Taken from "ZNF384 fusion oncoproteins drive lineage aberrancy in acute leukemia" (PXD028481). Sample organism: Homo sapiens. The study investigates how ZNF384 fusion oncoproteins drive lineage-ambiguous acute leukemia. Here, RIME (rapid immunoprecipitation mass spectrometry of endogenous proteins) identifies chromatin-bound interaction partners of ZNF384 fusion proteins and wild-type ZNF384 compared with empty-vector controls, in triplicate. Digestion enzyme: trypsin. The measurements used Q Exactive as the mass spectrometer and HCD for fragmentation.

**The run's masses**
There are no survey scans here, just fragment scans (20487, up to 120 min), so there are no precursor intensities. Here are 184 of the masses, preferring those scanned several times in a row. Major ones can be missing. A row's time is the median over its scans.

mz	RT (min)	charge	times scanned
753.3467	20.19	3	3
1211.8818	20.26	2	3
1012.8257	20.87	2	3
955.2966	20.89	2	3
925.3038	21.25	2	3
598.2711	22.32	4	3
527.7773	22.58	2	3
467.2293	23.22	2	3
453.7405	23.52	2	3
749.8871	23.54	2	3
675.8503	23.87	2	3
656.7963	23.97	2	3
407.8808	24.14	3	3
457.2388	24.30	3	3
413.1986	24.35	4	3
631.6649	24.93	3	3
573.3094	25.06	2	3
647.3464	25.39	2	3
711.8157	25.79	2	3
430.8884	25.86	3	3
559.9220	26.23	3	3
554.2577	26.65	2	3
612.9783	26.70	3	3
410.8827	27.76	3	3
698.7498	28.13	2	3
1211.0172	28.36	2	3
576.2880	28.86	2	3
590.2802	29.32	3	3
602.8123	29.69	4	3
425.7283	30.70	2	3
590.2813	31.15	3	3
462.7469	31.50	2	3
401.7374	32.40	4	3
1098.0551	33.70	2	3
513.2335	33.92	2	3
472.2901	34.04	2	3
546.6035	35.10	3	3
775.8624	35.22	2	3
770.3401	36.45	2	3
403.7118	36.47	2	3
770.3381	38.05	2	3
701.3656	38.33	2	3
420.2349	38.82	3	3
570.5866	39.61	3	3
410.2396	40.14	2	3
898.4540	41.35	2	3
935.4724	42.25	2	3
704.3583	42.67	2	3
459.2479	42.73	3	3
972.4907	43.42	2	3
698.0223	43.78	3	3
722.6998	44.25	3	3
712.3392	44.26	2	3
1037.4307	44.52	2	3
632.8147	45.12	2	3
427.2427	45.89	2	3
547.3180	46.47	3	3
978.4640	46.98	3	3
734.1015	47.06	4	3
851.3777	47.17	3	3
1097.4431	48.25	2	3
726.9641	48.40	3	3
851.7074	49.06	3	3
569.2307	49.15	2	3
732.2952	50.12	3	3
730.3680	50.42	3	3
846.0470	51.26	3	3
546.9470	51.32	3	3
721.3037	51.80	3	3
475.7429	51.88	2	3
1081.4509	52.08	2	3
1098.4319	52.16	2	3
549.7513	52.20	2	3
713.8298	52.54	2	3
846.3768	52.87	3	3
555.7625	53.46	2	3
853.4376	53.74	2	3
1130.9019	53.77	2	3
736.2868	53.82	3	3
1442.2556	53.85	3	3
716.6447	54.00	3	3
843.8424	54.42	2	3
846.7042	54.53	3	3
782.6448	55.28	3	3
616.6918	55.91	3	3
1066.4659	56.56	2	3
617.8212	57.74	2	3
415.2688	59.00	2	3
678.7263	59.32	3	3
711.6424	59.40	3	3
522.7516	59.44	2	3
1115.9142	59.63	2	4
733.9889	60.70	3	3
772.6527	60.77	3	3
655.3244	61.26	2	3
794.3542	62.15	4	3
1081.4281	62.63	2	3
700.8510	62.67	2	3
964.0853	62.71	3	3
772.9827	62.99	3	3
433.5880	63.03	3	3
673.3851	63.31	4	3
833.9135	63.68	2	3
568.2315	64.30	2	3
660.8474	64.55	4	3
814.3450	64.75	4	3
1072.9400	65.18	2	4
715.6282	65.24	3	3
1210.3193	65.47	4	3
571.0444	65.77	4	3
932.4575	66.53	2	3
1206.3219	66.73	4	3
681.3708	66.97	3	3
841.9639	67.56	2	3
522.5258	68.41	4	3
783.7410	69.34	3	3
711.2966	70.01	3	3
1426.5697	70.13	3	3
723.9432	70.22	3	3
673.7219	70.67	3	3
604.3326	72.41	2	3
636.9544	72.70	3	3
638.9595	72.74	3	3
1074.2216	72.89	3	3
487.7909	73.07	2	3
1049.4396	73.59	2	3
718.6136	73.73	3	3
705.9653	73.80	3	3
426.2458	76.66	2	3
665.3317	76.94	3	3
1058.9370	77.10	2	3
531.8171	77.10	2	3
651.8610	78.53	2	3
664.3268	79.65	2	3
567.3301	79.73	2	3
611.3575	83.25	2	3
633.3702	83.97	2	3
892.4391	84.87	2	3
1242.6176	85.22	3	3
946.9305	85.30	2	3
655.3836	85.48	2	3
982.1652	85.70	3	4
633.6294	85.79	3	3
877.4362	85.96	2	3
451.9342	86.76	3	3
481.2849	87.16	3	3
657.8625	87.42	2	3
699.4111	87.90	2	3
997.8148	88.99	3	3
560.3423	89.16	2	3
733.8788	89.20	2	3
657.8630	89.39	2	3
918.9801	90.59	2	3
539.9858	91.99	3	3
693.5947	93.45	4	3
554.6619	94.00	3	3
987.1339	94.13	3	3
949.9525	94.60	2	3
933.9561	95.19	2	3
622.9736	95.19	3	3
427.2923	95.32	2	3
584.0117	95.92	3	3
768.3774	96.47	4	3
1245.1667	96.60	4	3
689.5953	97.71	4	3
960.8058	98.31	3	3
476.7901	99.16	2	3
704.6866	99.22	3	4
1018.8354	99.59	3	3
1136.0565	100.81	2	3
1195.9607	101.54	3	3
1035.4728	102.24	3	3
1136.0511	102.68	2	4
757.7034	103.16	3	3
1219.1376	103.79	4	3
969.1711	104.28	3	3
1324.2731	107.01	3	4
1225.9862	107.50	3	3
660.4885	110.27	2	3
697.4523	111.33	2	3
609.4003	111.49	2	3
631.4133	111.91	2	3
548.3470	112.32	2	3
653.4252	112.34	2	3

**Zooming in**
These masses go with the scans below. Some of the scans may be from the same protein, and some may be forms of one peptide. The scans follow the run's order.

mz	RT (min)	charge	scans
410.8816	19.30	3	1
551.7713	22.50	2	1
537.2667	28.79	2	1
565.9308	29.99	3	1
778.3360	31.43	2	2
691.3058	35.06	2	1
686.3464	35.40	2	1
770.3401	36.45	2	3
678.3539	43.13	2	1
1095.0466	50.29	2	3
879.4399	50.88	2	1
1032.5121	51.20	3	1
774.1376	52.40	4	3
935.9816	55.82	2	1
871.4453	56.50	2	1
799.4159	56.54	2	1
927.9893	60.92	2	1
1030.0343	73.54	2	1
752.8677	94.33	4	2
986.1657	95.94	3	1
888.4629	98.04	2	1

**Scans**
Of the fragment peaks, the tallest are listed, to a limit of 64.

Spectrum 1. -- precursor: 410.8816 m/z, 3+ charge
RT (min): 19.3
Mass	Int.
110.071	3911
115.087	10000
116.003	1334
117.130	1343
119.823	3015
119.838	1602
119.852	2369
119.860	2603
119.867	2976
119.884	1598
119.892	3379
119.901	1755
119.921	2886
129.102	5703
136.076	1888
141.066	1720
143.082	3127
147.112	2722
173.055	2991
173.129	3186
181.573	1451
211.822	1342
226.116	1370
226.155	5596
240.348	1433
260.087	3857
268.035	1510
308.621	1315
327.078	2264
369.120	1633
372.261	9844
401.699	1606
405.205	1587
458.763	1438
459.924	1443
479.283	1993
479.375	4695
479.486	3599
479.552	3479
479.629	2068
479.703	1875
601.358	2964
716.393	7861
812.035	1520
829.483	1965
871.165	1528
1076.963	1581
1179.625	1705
First choice: AADGSLDTQPKK - 99%
Peak identities: 115.087 [a_2], 129.102 [y_1-H2O], 143.082 [b_2], 147.112 [y_1], 260.087 [int DGS], 372.261 [y_3], 405.205 [precursor-NH3^3], 458.763 [y_8^2], 601.358 [y_5], 716.393 [y_6], 829.483 [y_7]

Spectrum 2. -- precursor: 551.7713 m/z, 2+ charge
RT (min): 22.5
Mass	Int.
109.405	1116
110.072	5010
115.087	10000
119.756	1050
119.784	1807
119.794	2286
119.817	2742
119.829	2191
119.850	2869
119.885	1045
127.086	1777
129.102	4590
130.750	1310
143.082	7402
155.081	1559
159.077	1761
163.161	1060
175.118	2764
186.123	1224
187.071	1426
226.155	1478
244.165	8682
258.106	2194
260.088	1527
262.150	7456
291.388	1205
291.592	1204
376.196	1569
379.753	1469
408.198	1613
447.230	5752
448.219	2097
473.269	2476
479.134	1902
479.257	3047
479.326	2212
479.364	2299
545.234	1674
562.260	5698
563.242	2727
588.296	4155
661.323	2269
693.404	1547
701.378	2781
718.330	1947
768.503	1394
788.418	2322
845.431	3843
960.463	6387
Relative to scan 1, this peptide measures about 128.09 Da lighter. Recurring here: scan 1's b_2. Moved by the same mass: scan 1's y_3 to 244.165 (y_2 here), y_5 to 473.269 (y_4 here), y_6 to 588.296 (y_5 here), y_7 to 701.378 (y_6 here).
First choice: AADGSLDTQPK - 99%
Peak identities: 115.087 [a_2], 129.102 [y_1-H2O], 143.082 [b_2], 226.155 [y_2-H2O], 244.165 [y_2], 258.106 [b_3], 260.088 [int DGS], 473.269 [y_4], 588.296 [y_5], 701.378 [y_6], 788.418 [y_7], 845.431 [y_8], 960.463 [y_9]

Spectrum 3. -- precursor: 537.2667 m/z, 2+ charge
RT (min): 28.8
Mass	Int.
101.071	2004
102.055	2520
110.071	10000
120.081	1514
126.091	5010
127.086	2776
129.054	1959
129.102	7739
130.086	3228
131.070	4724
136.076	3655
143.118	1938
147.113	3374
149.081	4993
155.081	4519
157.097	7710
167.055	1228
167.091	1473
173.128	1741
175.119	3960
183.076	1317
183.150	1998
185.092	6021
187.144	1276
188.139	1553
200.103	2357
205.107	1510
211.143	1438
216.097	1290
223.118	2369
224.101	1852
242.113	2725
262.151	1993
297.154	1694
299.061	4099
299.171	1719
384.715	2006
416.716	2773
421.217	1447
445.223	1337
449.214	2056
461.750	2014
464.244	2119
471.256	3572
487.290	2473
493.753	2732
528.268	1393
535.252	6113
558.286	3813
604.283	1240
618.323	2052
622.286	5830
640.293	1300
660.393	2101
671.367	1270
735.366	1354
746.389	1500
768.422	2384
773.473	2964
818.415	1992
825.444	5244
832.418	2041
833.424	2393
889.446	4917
First choice: SPGPLSPSGM(+15.99)K - 98%
Peak identities: 129.102 [y_1-H2O], 130.086 [y_1-NH3], 147.113 [y_1], 157.097 [a_2], 185.092 [b_2], 224.101 [b_3-H2O], 242.113 [b_3], 384.715 [y_8-CH4SO^2], 416.716 [y_8^2], 445.223 [y_9^2], 461.750 [y_10-CH4SO^2], 471.256 [y_5-CH4SO], 493.753 [y_10^2], 528.268 [precursor-H2O^2], 535.252 [y_5], 558.286 [y_6-CH4SO], 604.283 [y_6-H2O], 618.323 [b_7-H2O], 622.286 [y_6], 671.367 [y_7-CH4SO], 735.366 [y_7], 768.422 [y_8-CH4SO], 825.444 [y_9-CH4SO], 832.418 [y_8], 889.446 [y_9]

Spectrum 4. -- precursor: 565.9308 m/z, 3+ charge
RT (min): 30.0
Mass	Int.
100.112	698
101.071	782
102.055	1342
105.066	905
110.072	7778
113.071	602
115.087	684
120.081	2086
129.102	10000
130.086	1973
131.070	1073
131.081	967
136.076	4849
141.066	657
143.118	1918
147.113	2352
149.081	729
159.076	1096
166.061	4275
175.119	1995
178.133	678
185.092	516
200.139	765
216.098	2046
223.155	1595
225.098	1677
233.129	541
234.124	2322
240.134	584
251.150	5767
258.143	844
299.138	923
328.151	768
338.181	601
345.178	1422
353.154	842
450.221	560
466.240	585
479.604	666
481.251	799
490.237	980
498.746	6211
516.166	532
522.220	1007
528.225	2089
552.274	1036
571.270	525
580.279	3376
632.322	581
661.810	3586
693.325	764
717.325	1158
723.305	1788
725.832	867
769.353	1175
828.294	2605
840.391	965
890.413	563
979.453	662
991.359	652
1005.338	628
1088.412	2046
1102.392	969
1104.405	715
First choice: GTSQYYPSYSGSSRR - 99%
Peak identities: 101.071 [Q immonium], 131.081 [a_2], 136.076 [Y immonium], 141.066 [b_2-H2O], 159.076 [b_2], 175.119 [y_1], 450.221 [y_8^2], 490.237 [y_9-NH3^2], 498.746 [y_9^2], 571.270 [y_10-H2O^2], 580.279 [y_10^2], 661.810 [y_11^2], 717.325 [y_12-NH3^2], 725.832 [y_12^2], 769.353 [y_13^2], 979.453 [y_9-NH3]

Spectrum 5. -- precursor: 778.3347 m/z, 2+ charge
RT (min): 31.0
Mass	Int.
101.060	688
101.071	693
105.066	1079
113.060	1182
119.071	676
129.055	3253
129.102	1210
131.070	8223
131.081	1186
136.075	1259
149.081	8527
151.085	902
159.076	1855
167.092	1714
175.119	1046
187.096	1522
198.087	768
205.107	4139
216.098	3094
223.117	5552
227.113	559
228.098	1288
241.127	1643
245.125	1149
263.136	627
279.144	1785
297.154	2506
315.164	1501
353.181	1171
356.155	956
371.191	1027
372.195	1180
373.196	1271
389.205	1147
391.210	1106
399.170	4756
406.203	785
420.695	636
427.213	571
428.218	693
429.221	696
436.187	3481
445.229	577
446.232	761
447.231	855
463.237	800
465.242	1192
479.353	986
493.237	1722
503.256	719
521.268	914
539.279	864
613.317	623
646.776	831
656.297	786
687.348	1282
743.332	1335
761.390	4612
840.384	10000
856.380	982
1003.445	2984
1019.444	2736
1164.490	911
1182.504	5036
First choice: unassigned

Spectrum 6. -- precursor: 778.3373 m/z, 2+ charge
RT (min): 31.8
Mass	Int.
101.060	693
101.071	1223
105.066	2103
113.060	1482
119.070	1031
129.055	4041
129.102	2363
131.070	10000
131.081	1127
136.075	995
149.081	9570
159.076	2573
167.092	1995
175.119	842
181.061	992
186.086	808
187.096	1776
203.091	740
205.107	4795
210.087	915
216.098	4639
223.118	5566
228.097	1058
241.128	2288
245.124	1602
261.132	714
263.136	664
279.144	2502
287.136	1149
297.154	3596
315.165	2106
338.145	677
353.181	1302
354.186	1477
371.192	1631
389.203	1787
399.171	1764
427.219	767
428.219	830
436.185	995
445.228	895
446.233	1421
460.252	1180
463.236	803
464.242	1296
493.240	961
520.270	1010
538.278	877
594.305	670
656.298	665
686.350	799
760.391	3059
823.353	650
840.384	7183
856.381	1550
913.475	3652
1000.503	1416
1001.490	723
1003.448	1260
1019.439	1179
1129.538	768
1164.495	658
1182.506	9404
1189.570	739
First choice: no peptide assigned

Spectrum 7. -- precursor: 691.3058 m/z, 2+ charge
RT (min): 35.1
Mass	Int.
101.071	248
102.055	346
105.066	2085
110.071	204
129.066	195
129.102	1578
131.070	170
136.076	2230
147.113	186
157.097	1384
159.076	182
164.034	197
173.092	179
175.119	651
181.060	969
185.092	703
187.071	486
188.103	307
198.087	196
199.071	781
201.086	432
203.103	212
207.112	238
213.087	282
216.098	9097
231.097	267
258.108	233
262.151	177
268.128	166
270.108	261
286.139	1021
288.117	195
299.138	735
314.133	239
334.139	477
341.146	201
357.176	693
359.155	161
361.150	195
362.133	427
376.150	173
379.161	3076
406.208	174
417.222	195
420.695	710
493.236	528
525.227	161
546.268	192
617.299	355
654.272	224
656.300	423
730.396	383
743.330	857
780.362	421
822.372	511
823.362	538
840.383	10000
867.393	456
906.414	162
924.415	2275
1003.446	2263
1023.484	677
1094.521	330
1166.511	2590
First choice: SQYYPSYSGSSR - 99%
Peak identities: 101.071 [Q immonium], 136.076 [Y immonium], 157.097 [int PS-CO], 175.119 [y_1], 185.092 [int PS], 188.103 [a_2], 198.087 [b_2-H2O], 199.071 [b_2-NH3], 216.098 [b_2], 262.151 [y_2], 361.150 [b_3-H2O], 362.133 [b_3-NH3], 379.161 [b_3], 406.208 [y_4], 420.695 [y_8^2], 493.236 [y_5], 656.300 [y_6], 743.330 [y_7], 822.372 [y_8-H2O], 823.362 [y_8-NH3], 840.383 [y_8], 1003.446 [y_9], 1166.511 [y_10]

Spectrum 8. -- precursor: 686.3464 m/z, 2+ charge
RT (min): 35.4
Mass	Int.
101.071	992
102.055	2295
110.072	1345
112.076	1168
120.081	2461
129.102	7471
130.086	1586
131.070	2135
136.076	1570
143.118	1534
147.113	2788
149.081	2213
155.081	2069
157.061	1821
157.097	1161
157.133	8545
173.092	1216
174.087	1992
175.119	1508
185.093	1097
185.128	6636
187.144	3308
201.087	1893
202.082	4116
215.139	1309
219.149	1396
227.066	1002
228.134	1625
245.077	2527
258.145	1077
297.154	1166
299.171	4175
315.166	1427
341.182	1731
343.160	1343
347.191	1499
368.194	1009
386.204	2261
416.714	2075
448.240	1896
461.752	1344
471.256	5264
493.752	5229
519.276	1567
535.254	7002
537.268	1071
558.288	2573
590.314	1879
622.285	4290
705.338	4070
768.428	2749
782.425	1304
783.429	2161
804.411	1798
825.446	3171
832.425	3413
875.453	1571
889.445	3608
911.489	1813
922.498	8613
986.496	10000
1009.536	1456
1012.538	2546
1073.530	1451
Relative to scan 3, this peptide measures about 298.16 Da heavier. Shared peaks include that scan's y_1, y_5, y_6, y_8, y_8^2, y_9 and y_10^2.
First choice: ALNSPGPLSPSGM(+15.99)K - 98%
Peak identities: 129.102 [y_1-H2O], 130.086 [y_1-NH3], 147.113 [y_1], 157.133 [a_2], 185.128 [b_2], 297.154 [int LNS-H2O], 299.171 [b_3], 315.166 [int LNS], 386.204 [b_4], 416.714 [y_8^2], 461.752 [y_10-CH4SO^2], 471.256 [y_5-CH4SO], 493.752 [y_10^2], 535.254 [y_5], 537.268 [y_11^2], 558.288 [y_6-CH4SO], 622.285 [y_6], 768.428 [y_8-CH4SO], 825.446 [y_9-CH4SO], 832.425 [y_8], 889.445 [y_9], 922.498 [y_10-CH4SO], 986.496 [y_10], 1009.536 [y_11-CH4SO], 1073.530 [y_11]

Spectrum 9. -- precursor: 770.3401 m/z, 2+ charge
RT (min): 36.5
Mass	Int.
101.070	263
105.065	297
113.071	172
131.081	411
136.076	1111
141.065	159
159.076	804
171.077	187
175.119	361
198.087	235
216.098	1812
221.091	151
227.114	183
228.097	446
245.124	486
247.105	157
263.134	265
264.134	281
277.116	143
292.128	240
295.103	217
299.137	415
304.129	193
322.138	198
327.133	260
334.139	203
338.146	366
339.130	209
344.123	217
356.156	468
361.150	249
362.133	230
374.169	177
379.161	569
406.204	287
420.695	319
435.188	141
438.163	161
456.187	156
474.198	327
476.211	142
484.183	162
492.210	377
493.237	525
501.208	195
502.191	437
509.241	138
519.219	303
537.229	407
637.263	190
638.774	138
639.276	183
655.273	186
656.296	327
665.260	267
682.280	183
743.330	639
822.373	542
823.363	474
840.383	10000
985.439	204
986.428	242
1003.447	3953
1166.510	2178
Compared with scan 4, this peptide measures about 156.10 Da lighter. Recurring here: that scan's b_2 and y_1. Shifted by that mass, divided by the ion's charge: scan 4's y_9^2 to 420.695 (y_8^2 here).
First choice: GTSQYYPSYSGSSR - 99%
Peak identities: 101.070 [Q immonium], 131.081 [a_2], 136.076 [Y immonium], 141.065 [b_2-H2O], 159.076 [b_2], 175.119 [y_1], 198.087 [int SQ-H2O], 216.098 [int SQ], 228.097 [b_3-H2O], 245.124 [y_2-NH3], 264.134 [int QY-CO], 292.128 [int QY], 299.137 [int YY-CO], 327.133 [int YY], 356.156 [b_4-H2O], 361.150 [int SQY-H2O], 374.169 [b_4], 379.161 [int SQY], 406.204 [y_4], 420.695 [y_8^2], 435.188 [int PSYS], 476.211 [y_5-NH3], 492.210 [int PSYSG], 493.237 [y_5], 519.219 [b_5-H2O], 537.229 [b_5], 639.276 [y_6-NH3], 656.296 [y_6], 682.280 [b_6-H2O], 743.330 [y_7], 822.373 [y_8-H2O], 823.363 [y_8-NH3], 840.383 [y_8], 985.439 [y_9-H2O], 986.428 [y_9-NH3], 1003.447 [y_9], 1166.510 [y_10]

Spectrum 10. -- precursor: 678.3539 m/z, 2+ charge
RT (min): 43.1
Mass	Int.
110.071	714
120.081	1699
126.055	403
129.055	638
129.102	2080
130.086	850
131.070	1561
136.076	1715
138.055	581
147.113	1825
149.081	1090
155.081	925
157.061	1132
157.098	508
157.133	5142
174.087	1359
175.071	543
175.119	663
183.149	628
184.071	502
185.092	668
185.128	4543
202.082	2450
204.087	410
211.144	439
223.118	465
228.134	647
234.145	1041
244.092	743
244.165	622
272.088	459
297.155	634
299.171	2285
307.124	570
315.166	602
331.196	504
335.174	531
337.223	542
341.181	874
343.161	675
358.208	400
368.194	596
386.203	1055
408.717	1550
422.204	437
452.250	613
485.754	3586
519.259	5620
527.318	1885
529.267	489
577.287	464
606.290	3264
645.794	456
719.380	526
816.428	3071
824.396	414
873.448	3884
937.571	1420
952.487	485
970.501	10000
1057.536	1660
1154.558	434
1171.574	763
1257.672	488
Against scan 8, the neutral mass is about 15.99 Da lighter. The peaks in common include that scan's b_2, b_3, b_4 and y_1. Moved by the same mass, divided by the ion's charge: scan 8's y_5 to 519.259, y_6 to 606.290, y_8 to 816.428, y_8^2 to 408.717, y_9 to 873.448.
First choice: ALNSPGPLSPSGMK - 99%
Peak identities: 129.102 [y_1-H2O], 130.086 [y_1-NH3], 147.113 [y_1], 155.081 [int PG], 157.098 [int SP-CO], 157.133 [a_2], 174.087 [int NS-CO], 183.149 [int PL-CO], 184.071 [int NS-H2O], 185.092 [int SP], 185.128 [b_2], 202.082 [int NS], 211.144 [int PL], 228.134 [int LN], 297.155 [int LNS-H2O], 299.171 [b_3], 315.166 [int LNS], 335.174 [y_3], 358.208 [a_4], 368.194 [b_4-H2O], 386.203 [b_4], 408.717 [y_8^2], 422.204 [y_4], 452.250 [int PGPLS], 485.754 [y_10^2], 519.259 [y_5], 529.267 [y_11^2], 577.287 [y_12-H2O^2], 606.290 [y_6], 719.380 [y_7], 816.428 [y_8], 873.448 [y_9], 952.487 [y_10-H2O], 970.501 [y_10], 1057.536 [y_11], 1154.558 [y_12-NH3], 1171.574 [y_12]

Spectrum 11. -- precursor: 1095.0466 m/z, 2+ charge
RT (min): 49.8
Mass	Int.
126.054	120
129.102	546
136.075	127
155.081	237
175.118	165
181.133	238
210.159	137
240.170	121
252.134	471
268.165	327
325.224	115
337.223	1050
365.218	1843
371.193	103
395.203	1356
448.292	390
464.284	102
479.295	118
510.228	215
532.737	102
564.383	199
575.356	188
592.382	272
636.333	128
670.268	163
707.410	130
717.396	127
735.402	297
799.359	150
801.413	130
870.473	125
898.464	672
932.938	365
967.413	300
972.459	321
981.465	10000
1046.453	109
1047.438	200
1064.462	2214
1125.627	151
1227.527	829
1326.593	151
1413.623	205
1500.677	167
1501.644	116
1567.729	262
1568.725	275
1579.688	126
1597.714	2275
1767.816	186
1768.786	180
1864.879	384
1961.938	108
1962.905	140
First choice: KVPPGLPSSVYPPSSGEDYGR - 99%
Peak identities: 136.075 [Y immonium], 155.081 [int PG], 175.118 [y_1], 210.159 [b_2-H2O], 252.134 [int PPG], 268.165 [int PGL], 325.224 [b_3], 365.218 [int PPGL], 371.193 [int PSSV], 395.203 [y_3], 479.295 [b_5], 510.228 [y_4], 532.737 [y_10^2], 564.383 [a_6], 575.356 [b_6-NH3], 592.382 [b_6], 799.359 [y_15^2], 932.938 [y_18^2], 967.413 [y_9], 972.459 [y_19-H2O^2], 981.465 [y_19^2], 1046.453 [y_10-H2O], 1047.438 [y_10-NH3], 1064.462 [y_10], 1125.627 [b_11], 1227.527 [y_11], 1326.593 [y_12], 1413.623 [y_13], 1500.677 [y_14], 1579.688 [y_15-H2O], 1597.714 [y_15], 1767.816 [y_17], 1864.879 [y_18], 1961.938 [y_19]

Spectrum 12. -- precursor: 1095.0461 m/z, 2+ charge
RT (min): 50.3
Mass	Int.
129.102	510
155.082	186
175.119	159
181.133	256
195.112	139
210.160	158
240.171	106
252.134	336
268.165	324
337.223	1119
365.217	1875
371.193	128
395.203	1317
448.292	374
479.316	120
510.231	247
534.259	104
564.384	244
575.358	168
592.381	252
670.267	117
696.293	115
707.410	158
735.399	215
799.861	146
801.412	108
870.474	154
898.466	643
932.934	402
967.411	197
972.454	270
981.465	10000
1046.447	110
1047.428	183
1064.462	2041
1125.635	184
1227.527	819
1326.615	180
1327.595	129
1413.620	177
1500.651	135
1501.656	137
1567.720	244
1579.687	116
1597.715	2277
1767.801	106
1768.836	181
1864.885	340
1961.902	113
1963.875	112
Same precursor as scan 11. The peaks in common include scan 11's y_13, y_14, y_15, y_17, y_18, y_18^2, y_19 and y_19^2.
First choice: KVPPGLPSSVYPPSSGEDYGR - 99%
Peak identities: 155.082 [int PG], 175.119 [y_1], 195.112 [int PP], 210.160 [b_2-H2O], 252.134 [int PPG], 268.165 [int PGL], 365.217 [int PPGL], 371.193 [int PSSV], 395.203 [y_3], 510.231 [y_4], 534.259 [int PSSVY], 564.384 [a_6], 575.358 [b_6-NH3], 592.381 [b_6], 696.293 [y_6], 932.934 [y_18^2], 967.411 [y_9], 972.454 [y_19-H2O^2], 981.465 [y_19^2], 1046.447 [y_10-H2O], 1047.428 [y_10-NH3], 1064.462 [y_10], 1125.635 [b_11], 1227.527 [y_11], 1326.615 [y_12], 1413.620 [y_13], 1500.651 [y_14], 1501.656 [y_14 iso1], 1579.687 [y_15-H2O], 1597.715 [y_15], 1767.801 [y_17], 1864.885 [y_18], 1961.902 [y_19]

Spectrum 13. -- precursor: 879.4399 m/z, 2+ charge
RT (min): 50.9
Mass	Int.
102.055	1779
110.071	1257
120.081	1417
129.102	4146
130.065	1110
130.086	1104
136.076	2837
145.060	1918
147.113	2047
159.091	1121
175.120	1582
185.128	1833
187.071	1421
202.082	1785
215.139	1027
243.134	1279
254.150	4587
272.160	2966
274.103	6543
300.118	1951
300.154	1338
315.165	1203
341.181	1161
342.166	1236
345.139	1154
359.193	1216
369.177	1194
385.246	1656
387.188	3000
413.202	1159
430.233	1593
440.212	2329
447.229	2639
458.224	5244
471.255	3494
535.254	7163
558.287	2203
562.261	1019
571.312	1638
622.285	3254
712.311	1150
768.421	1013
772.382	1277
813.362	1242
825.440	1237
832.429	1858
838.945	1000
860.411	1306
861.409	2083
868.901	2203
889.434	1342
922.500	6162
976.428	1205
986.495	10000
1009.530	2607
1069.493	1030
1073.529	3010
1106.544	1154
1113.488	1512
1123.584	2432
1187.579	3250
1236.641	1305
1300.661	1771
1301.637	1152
Compared with scan 8, the neutral mass is about 386.19 Da heavier. The peaks in common include that scan's y_1, y_5, y_6, y_8, y_9, y_10 and y_11. Shifted by that mass: scan 8's b_2 to 571.312 (b_6 here), b_4 to 772.382 (b_8 here).
First choice: SGELALNSPGPLSPSGM(+15.99)K - 95%
Peak identities: 102.055 [E immonium], 129.102 [y_1-H2O], 130.086 [y_1-NH3], 145.060 [b_2], 147.113 [y_1], 185.128 [int LA], 187.071 [int GE], 202.082 [int NS], 215.139 [int EL-CO], 243.134 [int EL], 274.103 [b_3], 300.154 [int GEL], 315.165 [int LNS], 359.193 [a_4], 369.177 [b_4-H2O], 387.188 [b_4], 430.233 [a_5], 440.212 [b_5-H2O], 458.224 [b_5], 471.255 [y_5-CH4SO], 535.254 [y_5], 558.287 [y_6-CH4SO], 571.312 [b_6], 622.285 [y_6], 768.421 [y_8-CH4SO], 772.382 [b_8], 832.429 [y_8], 889.434 [y_9], 922.500 [y_10-CH4SO], 986.495 [y_10], 1009.530 [y_11-CH4SO], 1073.529 [y_11], 1187.579 [y_12], 1300.661 [y_13]

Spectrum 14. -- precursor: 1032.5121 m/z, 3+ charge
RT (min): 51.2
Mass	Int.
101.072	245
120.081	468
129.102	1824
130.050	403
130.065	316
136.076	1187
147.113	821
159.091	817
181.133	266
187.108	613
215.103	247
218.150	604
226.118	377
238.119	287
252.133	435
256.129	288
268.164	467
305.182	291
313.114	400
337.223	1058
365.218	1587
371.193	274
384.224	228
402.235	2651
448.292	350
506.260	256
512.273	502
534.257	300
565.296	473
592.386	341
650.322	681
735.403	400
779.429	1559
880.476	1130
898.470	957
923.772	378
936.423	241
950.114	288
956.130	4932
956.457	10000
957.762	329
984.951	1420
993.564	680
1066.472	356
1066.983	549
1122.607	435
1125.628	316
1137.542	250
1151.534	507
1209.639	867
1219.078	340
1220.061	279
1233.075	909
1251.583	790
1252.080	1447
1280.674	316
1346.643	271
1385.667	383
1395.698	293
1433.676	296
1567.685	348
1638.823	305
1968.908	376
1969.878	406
First choice: KVPPGLPSSVYPPSSGEDYGRDATAYPSAK selected as M+2 - 90%
Peak identities: 129.102 [y_1-H2O], 136.076 [Y immonium], 147.113 [y_1], 218.150 [y_2], 238.119 [int PSA-H2O], 252.133 [int PPG], 256.129 [int PSA], 268.164 [int PGL], 305.182 [y_3], 365.218 [int PPGL], 371.193 [int PSSV], 384.224 [y_4-H2O], 402.235 [y_4], 534.257 [int PSSVY], 565.296 [y_5], 592.386 [b_6], 650.322 [y_12^2], 923.772 [y_27^3], 936.423 [y_18^2], 984.951 [y_19^2], 1066.472 [y_20^2], 1125.628 [b_11], 1251.583 [y_24^2], 1252.080 [y_24^2 iso1], 1346.643 [b_26^2], 1433.676 [y_28^2], 1968.908 [y_19]

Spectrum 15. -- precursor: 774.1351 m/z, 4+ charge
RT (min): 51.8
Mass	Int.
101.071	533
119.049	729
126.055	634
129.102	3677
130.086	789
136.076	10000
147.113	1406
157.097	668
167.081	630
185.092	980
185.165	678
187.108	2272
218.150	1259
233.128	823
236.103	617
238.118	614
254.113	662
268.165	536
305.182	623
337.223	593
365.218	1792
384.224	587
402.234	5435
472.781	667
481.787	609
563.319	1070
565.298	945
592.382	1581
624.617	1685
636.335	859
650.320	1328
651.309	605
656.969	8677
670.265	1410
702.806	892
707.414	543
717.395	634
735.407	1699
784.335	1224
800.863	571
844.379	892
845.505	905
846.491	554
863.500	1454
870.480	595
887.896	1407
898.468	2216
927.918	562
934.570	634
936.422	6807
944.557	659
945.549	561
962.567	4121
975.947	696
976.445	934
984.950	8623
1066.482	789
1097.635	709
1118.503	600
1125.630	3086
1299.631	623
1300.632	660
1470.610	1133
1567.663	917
Relative to scan 11, this peptide measures about 904.43 Da heavier. Shared peaks include scan 11's b_6 and b_11. Shifted by that mass, divided by the ion's charge: scan 11's y_3 to 1299.631 (y_12 here), y_10^2 to 984.950 (y_19^2 here).
First choice: KVPPGLPSSVYPPSSGEDYGRDATAYPSAK - 99%
Peak identities: 129.102 [y_1-H2O], 130.086 [y_1-NH3], 136.076 [Y immonium], 147.113 [y_1], 157.097 [int PS-CO], 167.081 [int PS-H2O], 185.092 [int PS], 187.108 [int SV], 218.150 [y_2], 268.165 [int PGL], 305.182 [y_3], 365.218 [int PPGL], 384.224 [y_4-H2O], 402.234 [y_4], 472.781 [b_10-H2O^2], 481.787 [b_10^2], 563.319 [b_11^2], 565.298 [y_5], 592.382 [b_6], 624.617 [y_18^3], 636.335 [y_6], 650.320 [y_12^2], 656.969 [y_19^3], 800.863 [y_15^2], 844.379 [y_16^2], 863.500 [b_9], 887.896 [y_17^2], 927.918 [y_18-NH3^2], 934.570 [a_10], 936.422 [y_18^2], 944.557 [b_10-H2O], 962.567 [b_10], 975.947 [y_19-H2O^2], 976.445 [y_19-NH3^2], 984.950 [y_19^2], 1066.482 [y_20^2], 1097.635 [a_11], 1125.630 [b_11], 1299.631 [y_12], 1300.632 [y_12 iso1]

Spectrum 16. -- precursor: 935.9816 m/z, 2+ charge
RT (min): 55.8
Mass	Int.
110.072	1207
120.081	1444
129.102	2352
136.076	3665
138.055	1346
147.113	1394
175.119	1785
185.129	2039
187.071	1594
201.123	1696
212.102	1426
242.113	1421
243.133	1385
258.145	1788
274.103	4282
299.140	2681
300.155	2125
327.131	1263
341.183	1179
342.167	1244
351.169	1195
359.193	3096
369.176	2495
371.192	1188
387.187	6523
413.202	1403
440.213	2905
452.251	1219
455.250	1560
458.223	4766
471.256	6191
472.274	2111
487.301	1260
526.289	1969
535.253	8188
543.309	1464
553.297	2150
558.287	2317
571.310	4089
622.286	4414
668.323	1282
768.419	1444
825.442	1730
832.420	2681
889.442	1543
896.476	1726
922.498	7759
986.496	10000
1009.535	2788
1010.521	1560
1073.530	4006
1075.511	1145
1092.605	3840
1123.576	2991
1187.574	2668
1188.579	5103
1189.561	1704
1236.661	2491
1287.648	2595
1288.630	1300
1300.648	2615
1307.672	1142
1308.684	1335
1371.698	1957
Compared with scan 13, this peptide measures about 113.08 Da heavier. Recurring here: scan 13's y_5, y_6, y_8, y_9, y_10, y_11, y_12 and y_13. Shifted by that mass: that scan's b_2 to 258.145 (b_3 here), b_3 to 387.187 (b_4 here), b_5 to 571.310 (b_6 here).
First choice: LSGELALNSPGPLSPSGM(+15.99)K - 99%
Peak identities: 129.102 [y_1-H2O], 147.113 [y_1], 201.123 [b_2], 242.113 [int SPG], 258.145 [b_3], 274.103 [int SGE], 300.155 [int GEL], 351.169 [y_3], 359.193 [a_4], 369.176 [b_4-H2O], 371.192 [int GELA], 387.187 [b_4], 452.251 [int PGPLS], 471.256 [y_5-CH4SO], 535.253 [y_5], 553.297 [b_6-H2O], 558.287 [y_6-CH4SO], 571.310 [b_6], 622.286 [y_6], 768.419 [y_8-CH4SO], 825.442 [y_9-CH4SO], 832.420 [y_8], 889.442 [y_9], 922.498 [y_10-CH4SO], 986.496 [y_10], 1009.535 [y_11-CH4SO], 1073.530 [y_11], 1123.576 [y_12-CH4SO], 1187.574 [y_12], 1236.661 [y_13-CH4SO], 1300.648 [y_13], 1371.698 [y_14]

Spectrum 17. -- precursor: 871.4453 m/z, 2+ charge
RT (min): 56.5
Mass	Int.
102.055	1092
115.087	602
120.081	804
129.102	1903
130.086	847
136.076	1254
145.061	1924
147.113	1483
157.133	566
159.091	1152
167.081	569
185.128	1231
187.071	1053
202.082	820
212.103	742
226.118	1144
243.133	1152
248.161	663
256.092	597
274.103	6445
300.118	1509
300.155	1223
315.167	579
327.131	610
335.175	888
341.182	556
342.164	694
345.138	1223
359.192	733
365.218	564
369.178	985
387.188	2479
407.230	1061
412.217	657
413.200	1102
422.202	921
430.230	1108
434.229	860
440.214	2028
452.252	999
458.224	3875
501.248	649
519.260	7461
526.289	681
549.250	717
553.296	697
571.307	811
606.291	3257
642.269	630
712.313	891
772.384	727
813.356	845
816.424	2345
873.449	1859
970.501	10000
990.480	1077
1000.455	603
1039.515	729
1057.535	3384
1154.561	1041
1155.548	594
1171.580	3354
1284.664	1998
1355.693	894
Compared with scan 13, this peptide measures about 15.99 Da lighter. Recurring here: that scan's b_2, b_3, b_4, b_5, b_6, b_8 and y_1. Shifted by that mass: that scan's y_5 to 519.260, y_6 to 606.291, y_8 to 816.424, y_9 to 873.449, y_10 to 970.501.
First choice: SGELALNSPGPLSPSGMK - 99%
Peak identities: 102.055 [E immonium], 129.102 [y_1-H2O], 130.086 [y_1-NH3], 145.061 [b_2], 147.113 [y_1], 157.133 [int LA-CO], 185.128 [int LA], 187.071 [int GE], 202.082 [int NS], 243.133 [int EL], 256.092 [b_3-H2O], 274.103 [b_3], 300.155 [int GEL], 315.167 [int LNS], 335.175 [y_3], 359.192 [a_4], 365.218 [int PGPL], 369.178 [b_4-H2O], 387.188 [b_4], 412.217 [int LNSP], 422.202 [y_4], 430.230 [a_5], 440.214 [b_5-H2O], 452.252 [int PGPLS], 458.224 [b_5], 501.248 [y_5-H2O], 519.260 [y_5], 553.296 [b_6-H2O], 571.307 [b_6], 606.291 [y_6], 772.384 [b_8], 816.424 [y_8], 873.449 [y_9], 970.501 [y_10], 1039.515 [y_11-H2O], 1057.535 [y_11], 1171.580 [y_12], 1284.664 [y_13], 1355.693 [y_14]

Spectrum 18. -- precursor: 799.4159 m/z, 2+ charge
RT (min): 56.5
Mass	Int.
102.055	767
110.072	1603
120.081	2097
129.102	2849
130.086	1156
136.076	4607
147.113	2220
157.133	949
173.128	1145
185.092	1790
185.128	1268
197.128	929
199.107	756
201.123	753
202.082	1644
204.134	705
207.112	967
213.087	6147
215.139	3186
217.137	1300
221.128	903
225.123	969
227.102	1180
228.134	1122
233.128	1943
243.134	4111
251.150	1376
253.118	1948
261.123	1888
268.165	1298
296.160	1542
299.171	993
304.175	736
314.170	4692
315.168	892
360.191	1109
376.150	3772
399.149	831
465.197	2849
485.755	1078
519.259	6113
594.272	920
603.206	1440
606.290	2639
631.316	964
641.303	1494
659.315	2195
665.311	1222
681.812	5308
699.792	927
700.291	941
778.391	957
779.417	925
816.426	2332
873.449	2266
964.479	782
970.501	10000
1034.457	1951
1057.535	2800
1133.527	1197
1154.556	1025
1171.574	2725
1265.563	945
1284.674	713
Compared with scan 17, the neutral mass is about 144.06 Da lighter. The peaks in common include scan 17's y_1, y_5, y_6, y_8, y_9, y_10, y_11 and y_12. Moved by the same mass: scan 17's b_4 to 243.134 (b_2 here), b_5 to 314.170 (b_3 here).
First choice: ELALNSPGPLSPSGMK - 99%
Peak identities: 102.055 [a_1], 129.102 [y_1-H2O], 130.086 [y_1-NH3], 147.113 [y_1], 157.133 [int LA-CO], 173.128 [int LS-CO], 185.092 [int SP], 185.128 [int LA], 201.123 [int LS], 202.082 [int NS], 215.139 [a_2], 225.123 [b_2-H2O], 228.134 [int LN], 243.134 [b_2], 261.123 [y_2-NH3], 268.165 [int GPL], 296.160 [b_3-H2O], 299.171 [int ALN], 314.170 [b_3], 315.168 [int LNS], 485.755 [y_10^2], 519.259 [y_5], 606.290 [y_6], 816.426 [y_8], 873.449 [y_9], 970.501 [y_10], 1057.535 [y_11], 1154.556 [y_12-NH3], 1171.574 [y_12]

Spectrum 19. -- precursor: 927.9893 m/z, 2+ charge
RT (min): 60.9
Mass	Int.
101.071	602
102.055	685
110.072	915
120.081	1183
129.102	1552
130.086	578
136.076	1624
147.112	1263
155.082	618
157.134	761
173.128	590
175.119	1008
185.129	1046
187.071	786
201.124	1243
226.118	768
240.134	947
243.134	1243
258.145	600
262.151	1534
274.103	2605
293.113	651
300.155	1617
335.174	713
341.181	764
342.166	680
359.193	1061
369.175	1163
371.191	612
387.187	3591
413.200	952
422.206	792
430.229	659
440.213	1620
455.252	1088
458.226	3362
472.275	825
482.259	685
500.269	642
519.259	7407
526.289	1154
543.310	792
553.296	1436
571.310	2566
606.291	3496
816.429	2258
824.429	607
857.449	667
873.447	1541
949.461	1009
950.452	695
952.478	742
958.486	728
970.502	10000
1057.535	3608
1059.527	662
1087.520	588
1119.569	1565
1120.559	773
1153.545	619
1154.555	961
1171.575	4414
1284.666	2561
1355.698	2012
Against scan 16, the neutral mass is about 15.98 Da lighter. Shared peaks include scan 16's b_2, b_3, b_4, b_6 and y_1. Shifted by that mass: that scan's y_5 to 519.259, y_6 to 606.291, y_8 to 816.429, y_9 to 873.447, y_10 to 970.502.
First choice: LSGELALNSPGPLSPSGMK - 99%
Peak identities: 102.055 [E immonium], 129.102 [y_1-H2O], 130.086 [y_1-NH3], 147.112 [y_1], 155.082 [int PG], 157.134 [int LA-CO], 173.128 [a_2], 185.129 [int LA], 187.071 [int GE], 201.124 [b_2], 240.134 [b_3-H2O], 243.134 [int EL], 258.145 [b_3], 274.103 [int SGE], 300.155 [int GEL], 335.174 [y_3], 359.193 [a_4], 369.175 [b_4-H2O], 371.191 [int GELA], 387.187 [b_4], 422.206 [y_4], 472.275 [a_5], 482.259 [b_5-H2O], 500.269 [b_5], 519.259 [y_5], 543.310 [a_6], 553.296 [b_6-H2O], 571.310 [b_6], 606.291 [y_6], 816.429 [y_8], 873.447 [y_9], 970.502 [y_10], 1057.535 [y_11], 1119.569 [b_12-NH3], 1154.555 [y_12-NH3], 1171.575 [y_12], 1284.666 [y_13], 1355.698 [y_14]

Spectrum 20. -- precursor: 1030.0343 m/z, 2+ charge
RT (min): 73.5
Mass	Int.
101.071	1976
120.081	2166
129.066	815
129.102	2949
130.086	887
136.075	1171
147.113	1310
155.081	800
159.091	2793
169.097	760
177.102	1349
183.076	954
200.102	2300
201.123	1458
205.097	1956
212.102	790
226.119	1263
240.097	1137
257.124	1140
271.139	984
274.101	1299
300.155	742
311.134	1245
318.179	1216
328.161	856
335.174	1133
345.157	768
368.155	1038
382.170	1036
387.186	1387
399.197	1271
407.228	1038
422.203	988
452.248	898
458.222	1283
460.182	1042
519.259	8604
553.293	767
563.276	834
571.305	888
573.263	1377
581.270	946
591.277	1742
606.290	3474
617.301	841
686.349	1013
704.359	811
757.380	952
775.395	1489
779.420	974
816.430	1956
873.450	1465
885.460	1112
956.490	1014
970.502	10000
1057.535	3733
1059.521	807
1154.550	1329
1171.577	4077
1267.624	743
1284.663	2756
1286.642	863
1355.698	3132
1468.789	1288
Compared with scan 19, this peptide measures about 204.09 Da heavier. The peaks in common include scan 19's y_6, y_8, y_9, y_10, y_11, y_12, y_13 and y_14. Shifted by that mass: scan 19's b_4 to 591.277 (b_6 here), b_5 to 704.359 (b_7 here), b_6 to 775.395 (b_8 here).
First choice: GFLSGELALNSPGPLSPSGMK - 99%
Peak identities: 120.081 [F immonium], 129.102 [y_1-H2O], 130.086 [y_1-NH3], 147.113 [y_1], 155.081 [int PG], 177.102 [a_2], 201.123 [int LS], 205.097 [b_2], 274.101 [int SGE], 300.155 [int GEL], 318.179 [b_3], 335.174 [y_3], 387.186 [int LSGE], 422.203 [y_4], 452.248 [int PGPLS], 519.259 [y_5], 573.263 [b_6-H2O], 591.277 [b_6], 606.290 [y_6], 686.349 [b_7-H2O], 704.359 [b_7], 775.395 [b_8], 816.430 [y_8], 873.450 [y_9], 970.502 [y_10], 1057.535 [y_11], 1154.550 [y_12-NH3], 1171.577 [y_12], 1267.624 [y_13-NH3], 1284.663 [y_13], 1355.698 [y_14], 1468.789 [y_15]

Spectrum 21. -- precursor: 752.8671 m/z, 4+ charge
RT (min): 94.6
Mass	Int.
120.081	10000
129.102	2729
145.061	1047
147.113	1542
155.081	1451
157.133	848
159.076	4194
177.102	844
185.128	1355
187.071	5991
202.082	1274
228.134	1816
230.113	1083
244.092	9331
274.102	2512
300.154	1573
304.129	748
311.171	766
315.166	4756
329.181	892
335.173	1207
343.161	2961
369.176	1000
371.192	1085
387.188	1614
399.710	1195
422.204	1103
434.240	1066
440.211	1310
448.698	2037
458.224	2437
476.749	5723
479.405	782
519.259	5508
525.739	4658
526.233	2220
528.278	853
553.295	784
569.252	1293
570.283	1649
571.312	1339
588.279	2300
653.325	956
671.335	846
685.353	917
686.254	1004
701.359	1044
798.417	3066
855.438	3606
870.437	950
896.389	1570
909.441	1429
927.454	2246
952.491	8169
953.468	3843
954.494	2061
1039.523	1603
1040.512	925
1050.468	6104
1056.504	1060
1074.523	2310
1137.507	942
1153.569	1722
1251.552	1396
Relative to scan 20, the neutral mass is about 949.39 Da heavier. The peaks in common include scan 20's y_1, y_3, y_4 and y_5.
First choice: DAGVGGLTQAGFLSGELALNSPGPLS(+79.97)PSGMK - 99%
Peak identities: 120.081 [F immonium], 129.102 [y_1-H2O], 145.061 [int SG], 147.113 [y_1], 155.081 [int PG], 157.133 [int LA-CO], 159.076 [a_2], 185.128 [int LA], 187.071 [b_2], 202.082 [int NS], 228.134 [int LN], 230.113 [int TQ], 244.092 [b_3], 274.102 [int SGE], 300.154 [int GEL], 315.166 [a_4], 329.181 [int GGLT], 335.173 [y_3], 343.161 [b_4], 371.192 [int GELA], 387.188 [int LSGE], 399.710 [y_8-H3PO4^2], 422.204 [y_4], 448.698 [y_8^2], 476.749 [y_10-H3PO4^2], 519.259 [y_5], 525.739 [y_10^2], 569.252 [y_11^2], 570.283 [b_7], 588.279 [y_6-H3PO4], 653.325 [b_8-H2O], 671.335 [b_8], 686.254 [y_6], 701.359 [y_7-H3PO4], 798.417 [y_8-H3PO4], 855.438 [y_9-H3PO4], 870.437 [b_10], 896.389 [y_8], 909.441 [b_11-H2O], 927.454 [b_11], 952.491 [y_10-H3PO4], 1039.523 [y_11-H3PO4], 1050.468 [y_10], 1056.504 [b_12-H2O], 1074.523 [b_12], 1137.507 [y_11], 1153.569 [y_12-H3PO4], 1251.552 [y_12]

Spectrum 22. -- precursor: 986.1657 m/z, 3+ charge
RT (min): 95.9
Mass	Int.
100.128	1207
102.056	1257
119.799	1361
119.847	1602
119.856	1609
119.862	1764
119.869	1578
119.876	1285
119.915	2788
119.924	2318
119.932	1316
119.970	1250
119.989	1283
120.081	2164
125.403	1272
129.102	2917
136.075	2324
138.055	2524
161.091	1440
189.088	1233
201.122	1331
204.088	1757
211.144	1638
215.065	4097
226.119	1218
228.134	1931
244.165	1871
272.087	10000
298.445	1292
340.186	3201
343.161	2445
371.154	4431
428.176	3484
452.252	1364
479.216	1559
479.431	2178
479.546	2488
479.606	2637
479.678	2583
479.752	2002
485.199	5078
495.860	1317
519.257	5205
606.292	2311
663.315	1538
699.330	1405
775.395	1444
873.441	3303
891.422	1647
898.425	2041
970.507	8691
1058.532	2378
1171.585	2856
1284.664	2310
First choice: (+27.99)-DAGVGGLTQAGFLSGELALNSPGPLSPSGMK - 40%
Peak identities: 102.056 [E immonium], 120.081 [F immonium], 129.102 [y_1-H2O], 201.122 [int LS], 211.144 [int PL], 215.065 [b_2], 228.134 [int LN], 272.087 [b_3], 343.161 [a_4], 371.154 [b_4], 428.176 [b_5], 452.252 [int PGPLS], 485.199 [b_6], 519.257 [y_5], 606.292 [y_6], 699.330 [b_8], 873.441 [y_9], 898.425 [b_10], 970.507 [y_10], 1171.585 [y_12], 1284.664 [y_13]

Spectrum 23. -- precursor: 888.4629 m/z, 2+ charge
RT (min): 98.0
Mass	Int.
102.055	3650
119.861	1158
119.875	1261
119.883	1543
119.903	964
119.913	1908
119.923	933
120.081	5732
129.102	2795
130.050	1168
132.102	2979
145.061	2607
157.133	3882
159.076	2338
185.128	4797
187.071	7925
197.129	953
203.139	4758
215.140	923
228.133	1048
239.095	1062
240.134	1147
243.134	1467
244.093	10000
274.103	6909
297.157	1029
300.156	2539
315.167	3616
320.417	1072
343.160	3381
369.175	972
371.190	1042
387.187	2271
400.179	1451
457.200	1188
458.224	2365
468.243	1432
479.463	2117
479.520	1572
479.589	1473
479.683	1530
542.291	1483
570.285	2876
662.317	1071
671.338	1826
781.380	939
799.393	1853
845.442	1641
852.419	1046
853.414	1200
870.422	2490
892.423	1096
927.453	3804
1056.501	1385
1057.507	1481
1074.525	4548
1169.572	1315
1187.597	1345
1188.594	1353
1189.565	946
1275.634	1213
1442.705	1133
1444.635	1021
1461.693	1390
Against scan 21, the neutral mass is about 1232.53 Da lighter. The peaks in common include scan 21's b_2, b_3, b_4, b_7, b_8, b_10, b_11 and b_12.
First choice: DAGVGGLTQAGFLSGELAL - 99%
Peak identities: 102.055 [E immonium], 120.081 [F immonium], 132.102 [y_1], 145.061 [int SG], 159.076 [a_2], 185.128 [y_2-H2O], 187.071 [b_2], 197.129 [int LT-H2O], 203.139 [y_2], 215.140 [int LT], 228.133 [int AGV], 243.134 [int EL], 244.093 [b_3], 274.103 [int SGE], 300.156 [int GEL], 315.167 [a_4], 343.160 [b_4], 371.190 [int GELA], 387.187 [int LSGE], 400.179 [b_5], 457.200 [b_6], 542.291 [a_7], 570.285 [b_7], 671.338 [b_8], 781.380 [b_9-H2O], 799.393 [b_9], 852.419 [b_10-H2O], 853.414 [b_10-NH3], 870.422 [b_10], 927.453 [b_11], 1056.501 [b_12-H2O], 1057.507 [b_12-NH3], 1074.525 [b_12], 1169.572 [b_13-H2O], 1187.597 [b_13], 1188.594 [b_13 iso1], 1442.705 [b_16-H2O]

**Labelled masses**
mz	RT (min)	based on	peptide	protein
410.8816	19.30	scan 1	AADGSLDTQPKK	TCF3
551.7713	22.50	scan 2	AADGSLDTQPK	TCF3
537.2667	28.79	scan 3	SPGPLSPSGM(+15.99)K	TCF3
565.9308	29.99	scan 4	GTSQYYPSYSGSSRR	TCF3
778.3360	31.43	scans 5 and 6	unlabelled	-
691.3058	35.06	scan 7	SQYYPSYSGSSR	TCF3
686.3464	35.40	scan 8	ALNSPGPLSPSGM(+15.99)K	TCF3
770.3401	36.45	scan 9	GTSQYYPSYSGSSR	TCF3
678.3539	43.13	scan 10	ALNSPGPLSPSGMK	TCF3
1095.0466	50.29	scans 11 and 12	KVPPGLPSSVYPPSSGEDYGR	TCF3
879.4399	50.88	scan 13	SGELALNSPGPLSPSGM(+15.99)K	TCF3
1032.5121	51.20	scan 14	KVPPGLPSSVYPPSSGEDYGRDATAYPSAK selected as M+2	TCF3
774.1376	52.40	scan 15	KVPPGLPSSVYPPSSGEDYGRDATAYPSAK	TCF3
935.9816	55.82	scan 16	LSGELALNSPGPLSPSGM(+15.99)K	TCF3
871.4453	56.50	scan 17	SGELALNSPGPLSPSGMK	TCF3
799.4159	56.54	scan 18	ELALNSPGPLSPSGMK	TCF3
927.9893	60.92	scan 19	LSGELALNSPGPLSPSGMK	TCF3
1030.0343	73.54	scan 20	GFLSGELALNSPGPLSPSGMK	TCF3
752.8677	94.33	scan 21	DAGVGGLTQAGFLSGELALNSPGPLS(+79.97)PSGMK	TCF3
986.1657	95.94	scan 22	(+27.99)-DAGVGGLTQAGFLSGELALNSPGPLSPSGMK (only a guess)	TCF3, if the peptide is right
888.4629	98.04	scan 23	DAGVGGLTQAGFLSGELAL	TCF3

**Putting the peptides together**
- Scans 1, 2, 3, 4, 7, 8, 9, 10, 11, 12, 13, 14, 15, 16, 17, 18, 19, 20, 21 and 23: 15 peptides of Transcription factor E2-alpha (TCF3, P15923). These scans cover residues 114-159, 161-172 and 175-204 of its 654 residues. Scan 22 may belong here too.